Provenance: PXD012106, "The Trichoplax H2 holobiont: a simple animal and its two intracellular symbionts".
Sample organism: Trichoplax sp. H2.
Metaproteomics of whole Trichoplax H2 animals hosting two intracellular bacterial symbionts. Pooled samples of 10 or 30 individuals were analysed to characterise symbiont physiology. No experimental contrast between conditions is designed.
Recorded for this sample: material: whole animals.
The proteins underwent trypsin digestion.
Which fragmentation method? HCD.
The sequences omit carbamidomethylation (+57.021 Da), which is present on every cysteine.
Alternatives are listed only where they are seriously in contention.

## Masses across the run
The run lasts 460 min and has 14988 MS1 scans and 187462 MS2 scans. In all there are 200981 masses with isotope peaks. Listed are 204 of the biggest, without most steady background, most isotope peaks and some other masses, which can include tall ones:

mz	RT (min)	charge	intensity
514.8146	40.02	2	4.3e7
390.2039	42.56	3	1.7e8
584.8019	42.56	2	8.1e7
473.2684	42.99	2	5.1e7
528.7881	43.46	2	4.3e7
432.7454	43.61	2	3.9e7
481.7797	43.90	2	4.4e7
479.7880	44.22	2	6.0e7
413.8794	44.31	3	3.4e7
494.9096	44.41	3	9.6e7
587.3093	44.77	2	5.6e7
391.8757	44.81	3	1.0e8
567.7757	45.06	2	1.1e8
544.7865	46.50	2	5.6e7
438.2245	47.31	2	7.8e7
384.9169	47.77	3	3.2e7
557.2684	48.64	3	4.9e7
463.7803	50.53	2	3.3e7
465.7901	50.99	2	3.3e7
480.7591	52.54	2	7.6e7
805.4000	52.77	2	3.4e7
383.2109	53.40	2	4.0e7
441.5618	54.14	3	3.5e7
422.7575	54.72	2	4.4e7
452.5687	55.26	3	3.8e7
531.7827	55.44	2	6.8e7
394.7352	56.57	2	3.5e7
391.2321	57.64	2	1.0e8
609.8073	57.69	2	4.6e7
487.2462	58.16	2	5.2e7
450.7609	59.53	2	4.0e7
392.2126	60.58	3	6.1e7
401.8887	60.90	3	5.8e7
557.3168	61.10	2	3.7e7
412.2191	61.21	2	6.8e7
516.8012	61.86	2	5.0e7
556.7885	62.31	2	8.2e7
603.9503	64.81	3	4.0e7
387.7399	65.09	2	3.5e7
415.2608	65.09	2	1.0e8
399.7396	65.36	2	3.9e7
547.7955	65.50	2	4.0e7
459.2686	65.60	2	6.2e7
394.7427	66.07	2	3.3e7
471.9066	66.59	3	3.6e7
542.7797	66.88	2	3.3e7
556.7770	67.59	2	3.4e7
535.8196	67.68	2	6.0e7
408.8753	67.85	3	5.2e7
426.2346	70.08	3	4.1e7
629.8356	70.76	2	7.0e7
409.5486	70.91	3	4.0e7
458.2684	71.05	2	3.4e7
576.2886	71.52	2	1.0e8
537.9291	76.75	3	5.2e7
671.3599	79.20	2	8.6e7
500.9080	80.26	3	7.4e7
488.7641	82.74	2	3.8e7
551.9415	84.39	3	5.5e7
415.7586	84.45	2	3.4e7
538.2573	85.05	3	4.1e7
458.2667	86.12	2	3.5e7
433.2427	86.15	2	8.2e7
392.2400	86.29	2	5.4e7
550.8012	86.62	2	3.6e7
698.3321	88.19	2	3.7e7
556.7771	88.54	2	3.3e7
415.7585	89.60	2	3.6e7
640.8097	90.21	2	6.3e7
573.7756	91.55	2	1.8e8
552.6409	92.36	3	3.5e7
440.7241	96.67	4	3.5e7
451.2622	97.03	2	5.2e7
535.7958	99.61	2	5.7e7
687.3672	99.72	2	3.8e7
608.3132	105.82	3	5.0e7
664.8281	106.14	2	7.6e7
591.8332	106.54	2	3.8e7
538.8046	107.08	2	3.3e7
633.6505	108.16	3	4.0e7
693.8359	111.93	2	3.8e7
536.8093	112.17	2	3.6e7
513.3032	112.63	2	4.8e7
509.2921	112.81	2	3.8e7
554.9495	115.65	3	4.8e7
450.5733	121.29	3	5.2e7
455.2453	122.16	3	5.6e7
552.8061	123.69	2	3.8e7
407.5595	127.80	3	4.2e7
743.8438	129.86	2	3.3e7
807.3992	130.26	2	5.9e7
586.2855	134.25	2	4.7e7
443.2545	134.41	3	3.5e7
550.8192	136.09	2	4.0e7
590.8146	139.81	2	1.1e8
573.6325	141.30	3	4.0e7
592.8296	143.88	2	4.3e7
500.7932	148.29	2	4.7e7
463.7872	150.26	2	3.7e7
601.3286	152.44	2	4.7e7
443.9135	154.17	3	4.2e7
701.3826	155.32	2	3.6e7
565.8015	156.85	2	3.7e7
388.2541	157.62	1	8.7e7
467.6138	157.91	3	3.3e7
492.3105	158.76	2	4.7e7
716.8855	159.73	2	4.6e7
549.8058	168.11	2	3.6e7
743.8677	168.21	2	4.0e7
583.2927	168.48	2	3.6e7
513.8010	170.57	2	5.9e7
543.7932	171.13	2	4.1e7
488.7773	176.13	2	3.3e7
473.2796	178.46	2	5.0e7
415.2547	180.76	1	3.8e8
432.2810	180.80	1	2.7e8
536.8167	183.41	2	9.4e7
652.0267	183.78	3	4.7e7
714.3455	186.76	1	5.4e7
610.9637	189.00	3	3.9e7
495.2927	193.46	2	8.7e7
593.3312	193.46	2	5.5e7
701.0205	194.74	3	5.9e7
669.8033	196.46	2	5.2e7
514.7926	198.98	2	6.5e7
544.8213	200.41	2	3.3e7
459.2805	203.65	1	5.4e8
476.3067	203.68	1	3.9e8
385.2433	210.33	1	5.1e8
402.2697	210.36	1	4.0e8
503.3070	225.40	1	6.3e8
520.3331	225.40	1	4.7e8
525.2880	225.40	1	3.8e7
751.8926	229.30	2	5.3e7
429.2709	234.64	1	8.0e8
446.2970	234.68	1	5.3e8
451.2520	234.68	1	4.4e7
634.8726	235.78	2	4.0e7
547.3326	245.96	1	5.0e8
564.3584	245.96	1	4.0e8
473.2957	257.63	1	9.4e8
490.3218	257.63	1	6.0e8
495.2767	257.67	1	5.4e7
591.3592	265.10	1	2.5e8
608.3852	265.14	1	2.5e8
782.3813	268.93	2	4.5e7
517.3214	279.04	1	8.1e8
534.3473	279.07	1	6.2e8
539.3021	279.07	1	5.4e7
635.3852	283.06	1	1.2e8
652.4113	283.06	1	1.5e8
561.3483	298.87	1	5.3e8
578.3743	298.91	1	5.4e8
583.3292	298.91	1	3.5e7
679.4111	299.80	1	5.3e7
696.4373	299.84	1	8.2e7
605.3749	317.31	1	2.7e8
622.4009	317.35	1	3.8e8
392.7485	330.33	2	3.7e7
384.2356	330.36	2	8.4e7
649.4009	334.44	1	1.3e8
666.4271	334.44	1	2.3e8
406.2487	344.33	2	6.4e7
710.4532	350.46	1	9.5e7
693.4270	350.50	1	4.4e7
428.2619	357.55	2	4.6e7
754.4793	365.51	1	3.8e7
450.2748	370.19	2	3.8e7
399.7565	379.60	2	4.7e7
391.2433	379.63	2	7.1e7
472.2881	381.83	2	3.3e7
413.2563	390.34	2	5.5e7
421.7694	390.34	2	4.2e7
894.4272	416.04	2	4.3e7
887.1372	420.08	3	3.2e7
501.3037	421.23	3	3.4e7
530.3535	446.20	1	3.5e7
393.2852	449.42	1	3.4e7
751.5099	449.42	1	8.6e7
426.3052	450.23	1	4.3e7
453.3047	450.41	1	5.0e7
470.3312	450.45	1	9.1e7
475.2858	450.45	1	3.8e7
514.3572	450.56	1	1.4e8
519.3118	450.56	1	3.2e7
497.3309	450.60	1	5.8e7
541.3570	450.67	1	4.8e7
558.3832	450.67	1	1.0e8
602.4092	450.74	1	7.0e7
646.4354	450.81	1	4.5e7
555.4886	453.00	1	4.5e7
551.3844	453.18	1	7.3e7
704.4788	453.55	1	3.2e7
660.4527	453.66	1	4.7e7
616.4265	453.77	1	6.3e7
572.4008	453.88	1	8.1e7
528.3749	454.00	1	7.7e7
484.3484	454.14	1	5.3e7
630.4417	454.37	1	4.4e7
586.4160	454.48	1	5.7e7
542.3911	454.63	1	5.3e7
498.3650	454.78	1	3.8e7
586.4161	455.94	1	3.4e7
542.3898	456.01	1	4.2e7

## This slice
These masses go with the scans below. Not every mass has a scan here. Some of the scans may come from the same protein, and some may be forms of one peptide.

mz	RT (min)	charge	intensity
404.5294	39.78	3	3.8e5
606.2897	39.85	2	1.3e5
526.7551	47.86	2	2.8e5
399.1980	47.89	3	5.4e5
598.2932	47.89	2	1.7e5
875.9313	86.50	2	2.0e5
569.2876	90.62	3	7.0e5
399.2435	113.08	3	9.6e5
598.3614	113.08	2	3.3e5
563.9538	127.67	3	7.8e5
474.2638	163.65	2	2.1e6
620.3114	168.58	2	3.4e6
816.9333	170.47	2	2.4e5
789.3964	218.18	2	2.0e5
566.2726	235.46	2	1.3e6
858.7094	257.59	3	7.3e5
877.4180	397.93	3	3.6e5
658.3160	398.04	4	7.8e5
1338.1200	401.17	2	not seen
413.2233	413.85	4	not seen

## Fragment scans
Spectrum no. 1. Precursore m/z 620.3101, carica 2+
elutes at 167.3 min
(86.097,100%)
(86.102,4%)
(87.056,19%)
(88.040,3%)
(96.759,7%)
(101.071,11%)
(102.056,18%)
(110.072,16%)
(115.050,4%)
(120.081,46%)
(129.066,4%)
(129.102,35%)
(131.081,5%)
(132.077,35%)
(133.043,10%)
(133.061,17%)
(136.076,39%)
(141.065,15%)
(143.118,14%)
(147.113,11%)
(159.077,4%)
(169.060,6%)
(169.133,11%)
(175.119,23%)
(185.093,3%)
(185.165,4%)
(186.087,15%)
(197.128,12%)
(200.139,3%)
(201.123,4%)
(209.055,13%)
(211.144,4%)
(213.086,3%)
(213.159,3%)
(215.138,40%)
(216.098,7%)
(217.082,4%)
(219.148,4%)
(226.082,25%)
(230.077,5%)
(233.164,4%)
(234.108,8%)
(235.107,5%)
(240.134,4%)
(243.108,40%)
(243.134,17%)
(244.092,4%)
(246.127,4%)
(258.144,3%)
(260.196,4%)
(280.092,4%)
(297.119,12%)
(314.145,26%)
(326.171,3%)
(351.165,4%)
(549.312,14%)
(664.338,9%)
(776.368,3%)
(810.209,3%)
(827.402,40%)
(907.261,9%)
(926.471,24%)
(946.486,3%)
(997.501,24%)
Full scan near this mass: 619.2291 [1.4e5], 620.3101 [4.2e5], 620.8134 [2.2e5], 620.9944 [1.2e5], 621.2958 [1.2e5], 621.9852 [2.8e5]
Candidates, best first: {"NQAVYDNFLR": "confident"}
Fragment ions: y1 (175.12) | y4 (549.31) | y5 (664.34) | y6 (827.40) | y7 (926.47) | y8 (997.50) | b2 (243.11) | b3 (314.15) | b2-NH3 (226.08) | b3-NH3 (297.12) | a1 (87.06) | int DN (230.08) | immonium L/I (86.10) | immonium D (88.04) | immonium Q (101.07) | immonium F (120.08) | immonium Y (136.08)

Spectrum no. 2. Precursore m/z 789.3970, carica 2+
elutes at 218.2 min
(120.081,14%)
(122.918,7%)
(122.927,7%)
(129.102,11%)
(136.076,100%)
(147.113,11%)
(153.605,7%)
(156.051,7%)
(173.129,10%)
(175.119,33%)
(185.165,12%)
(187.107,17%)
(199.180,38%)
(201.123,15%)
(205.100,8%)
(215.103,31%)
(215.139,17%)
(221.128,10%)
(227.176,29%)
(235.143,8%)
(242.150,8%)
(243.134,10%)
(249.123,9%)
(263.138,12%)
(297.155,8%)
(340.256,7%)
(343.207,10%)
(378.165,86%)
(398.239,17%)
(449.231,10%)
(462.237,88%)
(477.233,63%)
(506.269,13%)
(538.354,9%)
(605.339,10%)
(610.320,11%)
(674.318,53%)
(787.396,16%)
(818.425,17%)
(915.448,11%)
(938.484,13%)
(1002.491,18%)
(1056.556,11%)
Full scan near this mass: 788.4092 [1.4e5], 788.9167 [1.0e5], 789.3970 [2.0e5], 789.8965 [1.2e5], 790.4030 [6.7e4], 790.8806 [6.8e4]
Candidates, best first: {"DVYVVSQLPDPM(ox)AK": "confident"}
Fragment ions: y1 (147.11) | y4 (462.24) | y6 (674.32) | y7 (787.40) | y8 (915.45) | y9 (1002.49) | b2 (215.10) | b3 (378.17) | b4 (477.23) | y1-H2O (129.10) | y2-NH3 (201.12) | y4-CH4SO (398.24) | y6-CH4SO (610.32) | y8-H2O++ (449.23) | a2 (187.11) | int VY-CO (235.14) | int QL (242.15) | int VY (263.14) | immonium Y (136.08)

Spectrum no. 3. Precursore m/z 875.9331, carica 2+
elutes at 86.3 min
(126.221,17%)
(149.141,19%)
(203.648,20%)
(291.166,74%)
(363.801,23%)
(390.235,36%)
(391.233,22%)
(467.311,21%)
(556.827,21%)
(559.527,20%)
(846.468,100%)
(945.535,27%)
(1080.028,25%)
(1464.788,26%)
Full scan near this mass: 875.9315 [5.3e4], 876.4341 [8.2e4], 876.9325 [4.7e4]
Candidates, best first: {"SSNNNSTTVTNLQVSGK": "fairly confident"}
Fragment ions: y3 (291.17) | y4 (390.24) | y8 (846.47) | y9 (945.54)

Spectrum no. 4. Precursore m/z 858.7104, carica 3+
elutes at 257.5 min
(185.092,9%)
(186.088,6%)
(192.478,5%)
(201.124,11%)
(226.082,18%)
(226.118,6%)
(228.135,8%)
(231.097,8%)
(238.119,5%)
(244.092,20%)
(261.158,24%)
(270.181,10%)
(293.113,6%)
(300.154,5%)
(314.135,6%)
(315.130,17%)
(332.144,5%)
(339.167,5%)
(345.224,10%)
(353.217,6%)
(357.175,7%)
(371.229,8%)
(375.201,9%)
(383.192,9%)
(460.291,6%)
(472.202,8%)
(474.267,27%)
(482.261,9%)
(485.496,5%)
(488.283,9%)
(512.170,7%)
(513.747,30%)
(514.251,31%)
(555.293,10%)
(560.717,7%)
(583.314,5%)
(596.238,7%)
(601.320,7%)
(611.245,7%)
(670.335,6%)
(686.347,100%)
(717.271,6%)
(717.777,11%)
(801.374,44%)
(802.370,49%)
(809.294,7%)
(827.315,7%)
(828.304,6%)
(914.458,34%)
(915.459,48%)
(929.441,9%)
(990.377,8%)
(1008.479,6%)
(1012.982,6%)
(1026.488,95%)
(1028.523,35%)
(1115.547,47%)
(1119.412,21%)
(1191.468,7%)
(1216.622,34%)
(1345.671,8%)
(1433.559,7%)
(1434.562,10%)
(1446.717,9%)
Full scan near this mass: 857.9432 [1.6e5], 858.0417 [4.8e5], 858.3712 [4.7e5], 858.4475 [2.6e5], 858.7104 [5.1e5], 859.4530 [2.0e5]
Candidates, best first: {"DSDGHVDTYEANELPSATDFFNK at M+2": "fairly confident"}
Fragment ions: y2 (261.16) | y4 (555.29) | y8 (929.44) | y9 (1026.49) | y9++ (513.75) | b5 (512.17) | b6 (611.25) | b8 (827.32) | b9 (990.38) | b10 (1119.41) | b13 (1433.56) | b13++ (717.27) | y9-H2O (1008.48) | b8-H2O (809.29) | int EAN (315.13) | int NEL-H2O (339.17) | int NEL (357.18) | int PSATD (472.20) | y9++ isotope (514.25) | b13++ isotope (717.78) | b13 isotope (1434.56)

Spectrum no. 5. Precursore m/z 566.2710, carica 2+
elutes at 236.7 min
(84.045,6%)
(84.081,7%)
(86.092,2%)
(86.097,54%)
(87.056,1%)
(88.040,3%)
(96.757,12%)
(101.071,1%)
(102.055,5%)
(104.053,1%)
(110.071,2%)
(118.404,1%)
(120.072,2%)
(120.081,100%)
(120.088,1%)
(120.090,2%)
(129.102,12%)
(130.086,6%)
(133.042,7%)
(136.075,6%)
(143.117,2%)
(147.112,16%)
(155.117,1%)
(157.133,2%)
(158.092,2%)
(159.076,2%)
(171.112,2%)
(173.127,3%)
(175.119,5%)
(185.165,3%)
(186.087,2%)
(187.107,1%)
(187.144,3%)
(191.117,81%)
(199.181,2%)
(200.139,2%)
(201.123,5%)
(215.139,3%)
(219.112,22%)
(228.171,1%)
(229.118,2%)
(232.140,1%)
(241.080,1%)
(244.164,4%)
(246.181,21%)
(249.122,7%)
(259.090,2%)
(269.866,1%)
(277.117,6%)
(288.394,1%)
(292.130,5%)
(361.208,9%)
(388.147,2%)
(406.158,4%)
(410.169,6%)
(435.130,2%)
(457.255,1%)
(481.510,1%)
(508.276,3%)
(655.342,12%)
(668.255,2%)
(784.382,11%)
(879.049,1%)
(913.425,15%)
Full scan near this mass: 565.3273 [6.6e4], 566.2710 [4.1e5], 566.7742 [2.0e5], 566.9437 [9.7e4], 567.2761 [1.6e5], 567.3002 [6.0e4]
Candidates, best first: {"AFEEFFDVK": "confident"}
Fragment ions: y1 (147.11) | y2 (246.18) | y3 (361.21) | y4 (508.28) | y5 (655.34) | y6 (784.38) | y7 (913.43) | b2 (219.11) | y1-H2O (129.10) | y1-NH3 (130.09) | y2-H2O (228.17) | a2 (191.12) | int EE-H2O (241.08) | int FE-CO (249.12) | int EE (259.09) | int FE (277.12) | int FEE-H2O (388.15) | int FEE (406.16) | int FFD (410.17) | immonium E-H2O (84.05) | immonium K-NH3 (84.08) | immonium D (88.04) | immonium E (102.06) | immonium F (120.08)

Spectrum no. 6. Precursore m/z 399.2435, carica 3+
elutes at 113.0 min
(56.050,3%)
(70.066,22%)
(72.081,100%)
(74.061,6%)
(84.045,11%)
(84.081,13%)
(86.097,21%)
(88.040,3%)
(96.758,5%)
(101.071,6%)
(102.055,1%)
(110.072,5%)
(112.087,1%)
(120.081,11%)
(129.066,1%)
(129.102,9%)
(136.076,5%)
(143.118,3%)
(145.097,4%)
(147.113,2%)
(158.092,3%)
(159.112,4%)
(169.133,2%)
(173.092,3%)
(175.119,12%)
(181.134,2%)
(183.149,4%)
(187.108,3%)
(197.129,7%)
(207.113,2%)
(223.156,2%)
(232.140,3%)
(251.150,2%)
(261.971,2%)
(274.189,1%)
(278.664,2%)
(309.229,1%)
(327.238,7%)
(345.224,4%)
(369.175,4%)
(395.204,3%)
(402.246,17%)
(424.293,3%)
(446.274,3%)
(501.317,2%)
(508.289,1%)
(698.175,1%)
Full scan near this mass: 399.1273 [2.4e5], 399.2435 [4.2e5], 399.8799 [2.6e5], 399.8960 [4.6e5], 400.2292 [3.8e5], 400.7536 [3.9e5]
Candidates, best first: {"KVVPVGDVGLGR": "confident"}
Fragment ions: y1 (175.12) | y2 (232.14) | y3 (345.22) | y4 (402.25) | y5 (501.32) | b3 (327.24) | b4 (424.29) | y1-NH3 (158.09) | b3-H2O (309.23) | int VP-CO (169.13) | int VP (197.13) | int PVGD (369.18) | immonium P (70.07) | immonium V (72.08) | immonium K-NH3 (84.08) | immonium L/I (86.10) | immonium D (88.04) | immonium R-NH3 (112.09)

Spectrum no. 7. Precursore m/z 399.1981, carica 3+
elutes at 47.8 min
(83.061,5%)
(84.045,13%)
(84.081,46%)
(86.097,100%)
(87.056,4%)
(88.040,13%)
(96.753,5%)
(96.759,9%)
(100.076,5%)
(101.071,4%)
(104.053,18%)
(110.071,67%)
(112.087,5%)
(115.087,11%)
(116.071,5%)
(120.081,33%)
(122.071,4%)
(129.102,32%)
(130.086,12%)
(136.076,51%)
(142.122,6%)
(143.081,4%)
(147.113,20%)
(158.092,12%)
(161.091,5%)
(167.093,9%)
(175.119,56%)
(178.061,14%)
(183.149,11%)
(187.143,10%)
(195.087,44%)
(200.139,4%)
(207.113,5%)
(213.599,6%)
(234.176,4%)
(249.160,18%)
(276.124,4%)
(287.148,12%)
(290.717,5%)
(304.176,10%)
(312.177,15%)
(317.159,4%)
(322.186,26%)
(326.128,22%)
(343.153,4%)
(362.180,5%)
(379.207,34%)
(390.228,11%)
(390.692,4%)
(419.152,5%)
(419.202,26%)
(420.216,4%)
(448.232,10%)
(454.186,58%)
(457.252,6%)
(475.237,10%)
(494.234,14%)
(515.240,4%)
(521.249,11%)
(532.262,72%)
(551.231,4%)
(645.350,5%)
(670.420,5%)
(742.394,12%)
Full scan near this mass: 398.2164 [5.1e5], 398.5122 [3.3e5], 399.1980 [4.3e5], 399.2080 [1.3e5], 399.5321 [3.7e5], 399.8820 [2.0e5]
Candidates, best first: {"GHMQPLGYHR": "confident"}
Fragment ions: y1 (175.12) | y2 (312.18) | y3 (475.24) | y4 (532.26) | y5 (645.35) | y6 (742.39) | b2 (195.09) | b3 (326.13) | b4 (454.19) | b5 (551.23) | b5++ (276.12) | y1-NH3 (158.09) | y4-NH3 (515.24) | a2 (167.09) | immonium Q-NH3 (84.05) | immonium L/I (86.10) | immonium Q (101.07) | immonium M (104.05) | immonium H (110.07) | immonium R-NH3 (112.09) | immonium Y (136.08)

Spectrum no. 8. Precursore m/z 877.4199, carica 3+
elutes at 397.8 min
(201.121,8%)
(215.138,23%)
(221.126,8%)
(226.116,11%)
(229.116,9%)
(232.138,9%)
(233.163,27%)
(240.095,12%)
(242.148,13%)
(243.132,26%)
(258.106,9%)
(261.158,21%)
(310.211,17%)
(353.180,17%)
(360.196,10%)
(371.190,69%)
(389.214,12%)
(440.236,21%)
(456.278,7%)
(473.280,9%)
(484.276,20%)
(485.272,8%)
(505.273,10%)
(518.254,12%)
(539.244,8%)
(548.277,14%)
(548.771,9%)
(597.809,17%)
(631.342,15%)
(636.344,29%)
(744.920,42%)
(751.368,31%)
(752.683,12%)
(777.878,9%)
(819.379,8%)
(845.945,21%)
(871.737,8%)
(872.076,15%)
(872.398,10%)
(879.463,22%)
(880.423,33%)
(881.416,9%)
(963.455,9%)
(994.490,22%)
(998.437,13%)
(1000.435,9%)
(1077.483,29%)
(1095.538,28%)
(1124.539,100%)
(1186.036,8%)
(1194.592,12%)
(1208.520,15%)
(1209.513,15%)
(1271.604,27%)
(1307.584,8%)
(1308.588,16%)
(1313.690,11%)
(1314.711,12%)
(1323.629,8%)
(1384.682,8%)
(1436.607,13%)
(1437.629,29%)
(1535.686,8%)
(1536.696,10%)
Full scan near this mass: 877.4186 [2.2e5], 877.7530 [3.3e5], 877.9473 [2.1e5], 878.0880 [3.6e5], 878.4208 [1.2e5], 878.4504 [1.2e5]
Candidates, best first: {"LFDTDRVDDMVEVTDKDYLQGR": "confident"}
Fragment ions: y2 (232.14) | y3 (360.20) | y4 (473.28) | y5 (636.34) | y6 (751.37) | y7 (879.46) | y7++ (440.24) | y8 (994.49) | y9 (1095.54) | y9++ (548.28) | y10 (1194.59) | y10++ (597.81) | b2 (261.16) | b9 (1077.48) | b9++ (539.24) | b10 (1208.52) | b11 (1307.58) | b13 (1535.69) | a2 (233.16) | p-NH3+++ (871.74) | p-NH3+++ isotope (872.08) | b10 isotope (1209.51) | b13 isotope (1536.70)
Probably mixed in: IEQLFPFPYDMVQK/2 at m/z 877.95, with b2 (243.13) | b3 (371.19) | b4 (484.28) | b5 (631.34) | y7 (880.42) | y9 (1124.54) | y10 (1271.60) | y11 (1384.68)

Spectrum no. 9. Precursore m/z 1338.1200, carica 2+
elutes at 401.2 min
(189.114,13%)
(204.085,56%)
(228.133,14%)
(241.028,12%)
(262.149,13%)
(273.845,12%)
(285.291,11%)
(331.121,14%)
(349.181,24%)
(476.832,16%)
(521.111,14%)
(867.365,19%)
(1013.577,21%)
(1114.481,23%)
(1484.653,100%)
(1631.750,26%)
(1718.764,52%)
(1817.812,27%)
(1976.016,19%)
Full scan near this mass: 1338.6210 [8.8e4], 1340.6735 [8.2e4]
Candidates, best first: {"EVLNDTWVSFPSWSEDSTFVSSR": "fairly confident"}
Fragment ions: y2 (262.15) | y3 (349.18) | y10 (1114.48) | y13 (1484.65) | y14 (1631.75) | y15 (1718.76) | y16 (1817.81) | int LN (228.13) | int NDT (331.12)

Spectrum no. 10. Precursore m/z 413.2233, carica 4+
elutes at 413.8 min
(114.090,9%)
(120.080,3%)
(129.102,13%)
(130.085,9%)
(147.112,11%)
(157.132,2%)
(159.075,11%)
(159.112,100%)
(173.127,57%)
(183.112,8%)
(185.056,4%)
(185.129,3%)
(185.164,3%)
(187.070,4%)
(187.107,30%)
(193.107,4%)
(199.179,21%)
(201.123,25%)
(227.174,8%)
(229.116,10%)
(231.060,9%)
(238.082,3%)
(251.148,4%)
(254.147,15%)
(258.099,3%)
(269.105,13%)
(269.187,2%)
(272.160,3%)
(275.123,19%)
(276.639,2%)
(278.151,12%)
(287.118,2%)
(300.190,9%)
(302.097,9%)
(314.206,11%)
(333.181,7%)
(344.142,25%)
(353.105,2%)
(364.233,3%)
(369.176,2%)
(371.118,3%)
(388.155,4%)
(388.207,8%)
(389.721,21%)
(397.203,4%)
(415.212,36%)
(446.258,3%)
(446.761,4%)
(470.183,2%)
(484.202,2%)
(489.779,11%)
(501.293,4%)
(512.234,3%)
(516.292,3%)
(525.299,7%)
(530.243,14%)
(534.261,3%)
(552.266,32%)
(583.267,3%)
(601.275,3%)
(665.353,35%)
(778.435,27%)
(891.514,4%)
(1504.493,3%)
Candidates, best first: {"SVLDDAASLIIHHMK": "confident"}
Fragment ions: y1 (147.11) | y2 (278.15) | y4 (552.27) | y4++ (276.64) | y5 (665.35) | y5++ (333.18) | y6 (778.44) | y6++ (389.72) | y7 (891.51) | y7++ (446.26) | y8++ (489.78) | y9++ (525.30) | b2 (187.11) | b3 (300.19) | b4 (415.21) | b5 (530.24) | b6 (601.28) | y1-H2O (129.10) | y1-NH3 (130.09) | y4-H2O (534.26) | y9-H2O++ (516.29) | b4-H2O (397.20) | b5-H2O (512.23) | b6-H2O (583.27) | a2 (159.11) | int AS (159.08) | int SL-CO (173.13) | int SL-H2O (183.11) | int DA (187.07) | int LI-CO (199.18) | int SL (201.12) | int LI (227.17) | int LD (229.12) | int DD (231.06) | int IH (251.15) | int ASL-H2O (254.15) | int HM (269.11) | int ASL (272.16) | int HH (275.12) | int DDA (302.10) | int SLI (314.21) | int LDD (344.14) | int IIH (364.23) | int IHH (388.21) | int IIHH (501.29)

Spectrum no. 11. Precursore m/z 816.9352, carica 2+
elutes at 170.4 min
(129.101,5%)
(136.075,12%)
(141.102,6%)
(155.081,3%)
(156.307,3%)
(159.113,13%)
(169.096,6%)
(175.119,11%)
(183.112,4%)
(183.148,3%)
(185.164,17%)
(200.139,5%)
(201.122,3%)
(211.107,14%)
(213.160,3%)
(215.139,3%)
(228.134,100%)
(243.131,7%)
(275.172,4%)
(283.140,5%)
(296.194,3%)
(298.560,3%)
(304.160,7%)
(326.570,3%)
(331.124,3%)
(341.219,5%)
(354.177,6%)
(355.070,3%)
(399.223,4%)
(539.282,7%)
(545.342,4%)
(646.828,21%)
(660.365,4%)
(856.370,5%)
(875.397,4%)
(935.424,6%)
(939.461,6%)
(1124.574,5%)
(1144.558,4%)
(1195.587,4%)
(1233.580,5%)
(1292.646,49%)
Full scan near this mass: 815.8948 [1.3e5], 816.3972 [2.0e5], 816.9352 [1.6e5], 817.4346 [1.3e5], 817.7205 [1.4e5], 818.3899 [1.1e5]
Candidates, best first: {"LNIPANATAEVTYQK": "confident"}
Fragment ions: y2 (275.17) | y4 (539.28) | y8 (939.46) | y10 (1124.57) | y11 (1195.59) | y12 (1292.65) | y12++ (646.83) | b2 (228.13) | b3 (341.22) | y1-H2O (129.10) | b2-NH3 (211.11) | a2 (200.14) | int PA-CO (141.10) | int PA (169.10) | int VT-H2O (183.11) | int VT (201.12) | int PAN (283.14) | int PANA (354.18) | immonium Y (136.08)

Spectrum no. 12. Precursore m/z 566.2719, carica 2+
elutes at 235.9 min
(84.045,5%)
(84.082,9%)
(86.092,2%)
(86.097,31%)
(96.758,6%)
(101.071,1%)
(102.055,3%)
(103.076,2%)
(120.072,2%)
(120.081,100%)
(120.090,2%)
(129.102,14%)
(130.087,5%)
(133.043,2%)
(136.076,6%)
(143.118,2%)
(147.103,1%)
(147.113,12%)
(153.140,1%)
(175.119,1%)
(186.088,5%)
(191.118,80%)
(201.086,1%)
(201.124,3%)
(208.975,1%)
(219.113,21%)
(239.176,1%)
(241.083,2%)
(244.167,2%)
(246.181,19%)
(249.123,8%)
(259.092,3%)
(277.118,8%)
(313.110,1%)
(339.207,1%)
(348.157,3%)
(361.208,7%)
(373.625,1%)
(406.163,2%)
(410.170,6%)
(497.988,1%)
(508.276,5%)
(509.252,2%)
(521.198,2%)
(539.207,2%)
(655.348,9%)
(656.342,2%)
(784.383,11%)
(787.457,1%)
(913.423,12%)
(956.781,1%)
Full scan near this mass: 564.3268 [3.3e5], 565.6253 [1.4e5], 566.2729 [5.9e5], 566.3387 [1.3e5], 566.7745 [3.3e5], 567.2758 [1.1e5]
Same precursor as scan 5. The peaks in common include scan 5's b2, y1, y2, y3, y4, y5, y6 and y7.
Candidates, best first: {"AFEEFFDVK": "confident"}
Fragment ions: y1 (147.11) | y2 (246.18) | y3 (361.21) | y4 (508.28) | y5 (655.35) | y6 (784.38) | y7 (913.42) | b2 (219.11) | b3 (348.16) | y1-H2O (129.10) | y1-NH3 (130.09) | a2 (191.12) | int EE-H2O (241.08) | int FE-CO (249.12) | int EE (259.09) | int FE (277.12) | int FEE (406.16) | int FFD (410.17) | immonium E-H2O (84.05) | immonium K-NH3 (84.08) | immonium E (102.06) | immonium F (120.08)

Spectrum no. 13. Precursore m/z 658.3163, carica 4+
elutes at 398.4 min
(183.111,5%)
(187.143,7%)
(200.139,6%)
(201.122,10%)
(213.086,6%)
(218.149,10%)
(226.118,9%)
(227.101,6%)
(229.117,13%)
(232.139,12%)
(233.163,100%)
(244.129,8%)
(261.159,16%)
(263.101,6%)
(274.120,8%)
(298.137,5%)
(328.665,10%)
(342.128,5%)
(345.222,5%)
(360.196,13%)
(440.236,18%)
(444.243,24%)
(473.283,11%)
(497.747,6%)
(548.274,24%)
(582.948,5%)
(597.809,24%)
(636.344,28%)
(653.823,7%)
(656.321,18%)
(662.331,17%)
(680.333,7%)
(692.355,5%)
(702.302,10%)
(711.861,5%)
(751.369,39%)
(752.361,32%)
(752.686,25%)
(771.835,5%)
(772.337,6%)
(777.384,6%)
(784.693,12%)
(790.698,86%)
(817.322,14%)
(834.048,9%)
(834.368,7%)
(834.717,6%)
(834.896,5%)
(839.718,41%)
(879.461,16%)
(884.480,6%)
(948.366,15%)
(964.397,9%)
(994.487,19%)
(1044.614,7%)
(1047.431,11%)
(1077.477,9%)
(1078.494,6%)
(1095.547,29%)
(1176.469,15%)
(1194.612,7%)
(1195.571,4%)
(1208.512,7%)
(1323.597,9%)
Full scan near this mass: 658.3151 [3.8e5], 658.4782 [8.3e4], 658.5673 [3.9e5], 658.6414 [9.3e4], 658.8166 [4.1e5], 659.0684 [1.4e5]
Same neutral mass as scan 8, in a different charge state. The peaks in common include scan 8's y6, y7, y7++, y8, y9, y9++, y10 and y10++.
Candidates, best first: {"LFDTDRVDDMVEVTDKDYLQGR": "confident"}
Fragment ions: y2 (232.14) | y3 (360.20) | y4 (473.28) | y5 (636.34) | y6 (751.37) | y7 (879.46) | y7++ (440.24) | y8 (994.49) | y8++ (497.75) | y9 (1095.55) | y9++ (548.27) | y10 (1194.61) | y10++ (597.81) | y11++ (662.33) | y12++ (711.86) | y13++ (777.38) | y14++ (834.90) | y17+++ (680.33) | y19+++ (752.36) | y20+++ (790.70) | y21+++ (839.72) | b2 (261.16) | b9 (1077.48) | b10 (1208.51) | a2 (233.16) | p-H2O++++ (653.82) | int VT-H2O (183.11) | int VT (201.12) | int VE (229.12) | int DK (244.13) | int FD (263.10) | int VTDK (444.24)

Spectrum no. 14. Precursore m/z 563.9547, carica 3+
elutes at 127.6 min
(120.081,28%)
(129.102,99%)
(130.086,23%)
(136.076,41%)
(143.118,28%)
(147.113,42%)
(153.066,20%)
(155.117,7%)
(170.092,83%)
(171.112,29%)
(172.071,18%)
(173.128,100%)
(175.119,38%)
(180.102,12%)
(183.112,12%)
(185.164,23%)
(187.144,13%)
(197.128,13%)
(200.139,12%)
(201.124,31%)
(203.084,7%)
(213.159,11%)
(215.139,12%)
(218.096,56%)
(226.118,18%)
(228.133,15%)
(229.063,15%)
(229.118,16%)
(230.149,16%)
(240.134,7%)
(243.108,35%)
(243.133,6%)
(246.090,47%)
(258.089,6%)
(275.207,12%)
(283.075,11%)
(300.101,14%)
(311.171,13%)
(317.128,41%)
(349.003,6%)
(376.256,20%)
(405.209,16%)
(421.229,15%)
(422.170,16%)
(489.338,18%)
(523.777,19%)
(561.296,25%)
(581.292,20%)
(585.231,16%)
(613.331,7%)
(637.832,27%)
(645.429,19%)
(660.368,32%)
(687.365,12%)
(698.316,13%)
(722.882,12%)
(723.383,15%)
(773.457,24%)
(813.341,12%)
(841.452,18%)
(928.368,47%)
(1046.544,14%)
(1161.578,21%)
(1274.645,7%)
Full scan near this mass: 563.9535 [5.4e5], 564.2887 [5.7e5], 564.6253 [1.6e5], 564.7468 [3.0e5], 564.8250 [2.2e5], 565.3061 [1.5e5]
Candidates, best first: {"NMAVLDGDNDGVITKK": "confident"}
Fragment ions: y1 (147.11) | y2 (275.21) | y3 (376.26) | y4 (489.34) | y6 (645.43) | y10 (1046.54) | y10++ (523.78) | y11 (1161.58) | y11++ (581.29) | y12 (1274.65) | y12++ (637.83) | y13++ (687.37) | y14++ (722.88) | b2 (246.09) | b3 (317.13) | y1-H2O (129.10) | y1-NH3 (130.09) | b2-NH3 (229.06) | b3-NH3 (300.10) | a2 (218.10) | y14++ isotope (723.38)

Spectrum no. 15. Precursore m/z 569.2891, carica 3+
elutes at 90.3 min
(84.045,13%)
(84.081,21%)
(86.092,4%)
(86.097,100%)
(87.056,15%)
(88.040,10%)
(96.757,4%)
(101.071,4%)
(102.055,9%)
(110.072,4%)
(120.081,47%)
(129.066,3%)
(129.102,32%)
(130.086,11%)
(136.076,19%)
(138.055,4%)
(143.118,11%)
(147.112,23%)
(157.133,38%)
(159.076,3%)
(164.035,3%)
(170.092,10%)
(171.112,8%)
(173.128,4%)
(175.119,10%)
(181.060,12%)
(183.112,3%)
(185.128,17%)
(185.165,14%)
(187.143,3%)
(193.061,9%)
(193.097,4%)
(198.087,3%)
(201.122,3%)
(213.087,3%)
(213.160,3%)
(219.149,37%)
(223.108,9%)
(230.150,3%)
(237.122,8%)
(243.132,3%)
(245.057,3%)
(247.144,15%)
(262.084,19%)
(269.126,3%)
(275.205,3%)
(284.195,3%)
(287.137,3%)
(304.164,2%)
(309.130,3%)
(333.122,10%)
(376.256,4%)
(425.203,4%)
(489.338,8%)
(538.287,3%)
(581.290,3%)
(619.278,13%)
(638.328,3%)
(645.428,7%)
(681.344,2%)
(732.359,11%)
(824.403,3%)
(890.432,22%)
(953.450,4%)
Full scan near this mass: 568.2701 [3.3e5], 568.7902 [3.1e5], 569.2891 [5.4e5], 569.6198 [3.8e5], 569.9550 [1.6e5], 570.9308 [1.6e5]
Relative to scan 14, this peptide measures about 16.00 Da heavier. The peaks in common include scan 14's y1, y2, y3, y4, y6 and y11++. Moved by the same mass: scan 14's b3 to 333.12.
Candidates, best first: {"NM(ox)AVLDGDNDGVITKK": "fairly confident"}
Fragment ions: y1 (147.11) | y2 (275.21) | y3 (376.26) | y4 (489.34) | y6 (645.43) | y11++ (581.29) | b2 (262.08) | b3 (333.12) | y1-H2O (129.10) | y1-NH3 (130.09) | b2-CH4SO (198.09) | b2-NH3 (245.06) | b3-CH4SO (269.13) | a1 (87.06) | int AVL (284.20) | immonium K-NH3 (84.08) | immonium L/I (86.10) | immonium D (88.04)

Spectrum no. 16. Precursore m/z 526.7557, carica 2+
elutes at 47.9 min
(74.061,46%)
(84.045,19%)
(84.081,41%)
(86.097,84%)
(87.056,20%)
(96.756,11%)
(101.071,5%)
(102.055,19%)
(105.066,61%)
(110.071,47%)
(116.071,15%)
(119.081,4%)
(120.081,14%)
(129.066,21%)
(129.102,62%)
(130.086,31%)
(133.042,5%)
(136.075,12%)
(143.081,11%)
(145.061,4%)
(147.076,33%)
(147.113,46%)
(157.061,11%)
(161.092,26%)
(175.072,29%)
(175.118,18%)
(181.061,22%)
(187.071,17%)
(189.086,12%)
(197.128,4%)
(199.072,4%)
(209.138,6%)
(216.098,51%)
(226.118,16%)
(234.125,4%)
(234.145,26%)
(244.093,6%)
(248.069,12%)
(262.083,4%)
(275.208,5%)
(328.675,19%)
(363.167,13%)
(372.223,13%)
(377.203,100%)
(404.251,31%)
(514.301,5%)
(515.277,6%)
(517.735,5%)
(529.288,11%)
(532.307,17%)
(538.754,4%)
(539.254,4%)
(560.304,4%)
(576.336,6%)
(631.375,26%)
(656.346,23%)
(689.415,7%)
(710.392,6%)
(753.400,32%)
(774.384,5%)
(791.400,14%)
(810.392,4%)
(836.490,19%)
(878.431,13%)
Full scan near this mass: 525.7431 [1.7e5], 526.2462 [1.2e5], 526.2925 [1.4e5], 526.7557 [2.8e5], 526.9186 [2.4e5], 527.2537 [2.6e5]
Candidates, best first: {"SSSCVQGLSK": "confident"}
Fragment ions: y1 (147.11) | y2 (234.15) | y4 (404.25) | y5 (532.31) | y6 (631.38) | y7 (791.40) | y8 (878.43) | b2 (175.07) | y1-H2O (129.10) | y1-NH3 (130.09) | y5-H2O (514.30) | y5-NH3 (515.28) | y7-NH3 (774.38) | b2-H2O (157.06) | b3-H2O (244.09) | a2 (147.08) | immonium Q-NH3 (84.05) | immonium K-NH3 (84.08) | immonium L/I (86.10) | immonium Q (101.07) | immonium C(cam) (133.04)

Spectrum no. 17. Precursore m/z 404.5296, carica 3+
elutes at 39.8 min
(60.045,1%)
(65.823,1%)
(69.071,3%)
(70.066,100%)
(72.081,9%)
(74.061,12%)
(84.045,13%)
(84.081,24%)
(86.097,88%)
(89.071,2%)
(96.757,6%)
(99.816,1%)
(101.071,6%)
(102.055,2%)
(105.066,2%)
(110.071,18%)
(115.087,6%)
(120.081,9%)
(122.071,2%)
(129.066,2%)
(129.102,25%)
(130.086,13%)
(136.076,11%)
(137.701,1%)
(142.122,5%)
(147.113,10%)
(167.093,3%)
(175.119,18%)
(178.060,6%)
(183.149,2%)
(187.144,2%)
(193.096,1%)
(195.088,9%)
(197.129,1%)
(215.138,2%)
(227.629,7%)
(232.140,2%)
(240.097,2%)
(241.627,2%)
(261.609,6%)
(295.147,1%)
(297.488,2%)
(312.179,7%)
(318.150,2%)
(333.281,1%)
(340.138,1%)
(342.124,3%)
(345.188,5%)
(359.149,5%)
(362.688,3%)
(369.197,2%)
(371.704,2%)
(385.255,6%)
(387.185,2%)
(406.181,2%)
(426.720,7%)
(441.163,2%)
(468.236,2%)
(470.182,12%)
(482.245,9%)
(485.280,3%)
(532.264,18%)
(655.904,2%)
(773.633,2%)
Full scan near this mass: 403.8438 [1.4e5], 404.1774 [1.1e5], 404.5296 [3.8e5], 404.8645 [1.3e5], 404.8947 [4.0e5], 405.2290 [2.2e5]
Relative to scan 7, this peptide measures about 15.99 Da heavier. Recurring here: scan 7's b2, y1, y2 and y4. Moved by the same mass: scan 7's b3 to 342.12, b4 to 470.18.
Candidates, best first: {"GHM(ox)QPLGYHR": "confident"}
Fragment ions: y1 (175.12) | y2 (312.18) | y4 (532.26) | y6++ (371.70) | b2 (195.09) | b3 (342.12) | b4 (470.18) | y2-NH3 (295.15) | b4-CH4SO (406.18) | a2 (167.09) | immonium P (70.07) | immonium Q-NH3 (84.05) | immonium L/I (86.10) | immonium Q (101.07) | immonium H (110.07) | immonium Y (136.08)

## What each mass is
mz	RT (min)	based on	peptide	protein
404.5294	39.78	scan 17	GHM(ox)QPLGYHR	JmjC domain-containing protein (B3RZK0)
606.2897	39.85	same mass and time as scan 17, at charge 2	GHM(ox)QPLGYHR	JmjC domain-containing protein (B3RZK0)
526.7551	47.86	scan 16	SSSCVQGLSK	Histone deacetylase interacting domain-containing protein (B3RI28)
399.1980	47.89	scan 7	GHMQPLGYHR	JmjC domain-containing protein (B3RZK0)
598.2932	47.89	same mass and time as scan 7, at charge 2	GHMQPLGYHR	JmjC domain-containing protein (B3RZK0)
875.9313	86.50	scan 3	SSNNNSTTVTNLQVSGK	Histone deacetylase interacting domain-containing protein (B3RI28)
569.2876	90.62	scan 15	NM(ox)AVLDGDNDGVITKK	JmjC domain-containing protein (B3RZK0)
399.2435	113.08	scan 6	KVVPVGDVGLGR	JmjC domain-containing protein (B3RZK0)
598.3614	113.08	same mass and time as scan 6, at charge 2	KVVPVGDVGLGR	JmjC domain-containing protein (B3RZK0)
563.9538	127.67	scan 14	NMAVLDGDNDGVITKK	JmjC domain-containing protein (B3RZK0)
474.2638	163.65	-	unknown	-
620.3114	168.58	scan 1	NQAVYDNFLR	Histone deacetylase interacting domain-containing protein (B3RI28)
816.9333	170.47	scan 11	LNIPANATAEVTYQK	Histone deacetylase interacting domain-containing protein (B3RI28)
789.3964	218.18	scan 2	DVYVVSQLPDPM(ox)AK	JmjC domain-containing protein (B3RZK0)
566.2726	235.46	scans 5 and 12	AFEEFFDVK	JmjC domain-containing protein (B3RZK0)
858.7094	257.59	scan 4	DSDGHVDTYEANELPSATDFFNK at M+2	JmjC domain-containing protein (B3RZK0)
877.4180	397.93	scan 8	LFDTDRVDDMVEVTDKDYLQGR	JmjC domain-containing protein (B3RZK0)
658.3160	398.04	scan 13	LFDTDRVDDMVEVTDKDYLQGR	JmjC domain-containing protein (B3RZK0)
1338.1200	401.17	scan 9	EVLNDTWVSFPSWSEDSTFVSSR	Histone deacetylase interacting domain-containing protein (B3RI28)
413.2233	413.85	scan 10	SVLDDAASLIIHHMK	Histone deacetylase interacting domain-containing protein (B3RI28)

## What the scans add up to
- Scans 1, 3, 9, 10, 11 and 16: 6 peptides of Histone deacetylase interacting domain-containing protein (TRIADDRAFT_52359, B3RI28, Trichoplax adhaerens). These scans cover residues 364-380, 416-425, 522-544, 720-734, 952-966 and 1052-1061 of its 1197 residues.
- Scans 2, 4, 5, 6, 7, 8, 12, 13, 14, 15 and 17: 7 peptides of JmjC domain-containing protein (TRIADDRAFT_57484, B3RZK0, Trichoplax adhaerens). These scans cover residues 33-65, 111-122, 136-149, 372-380, 462-477 and 489-510 of its 573 residues.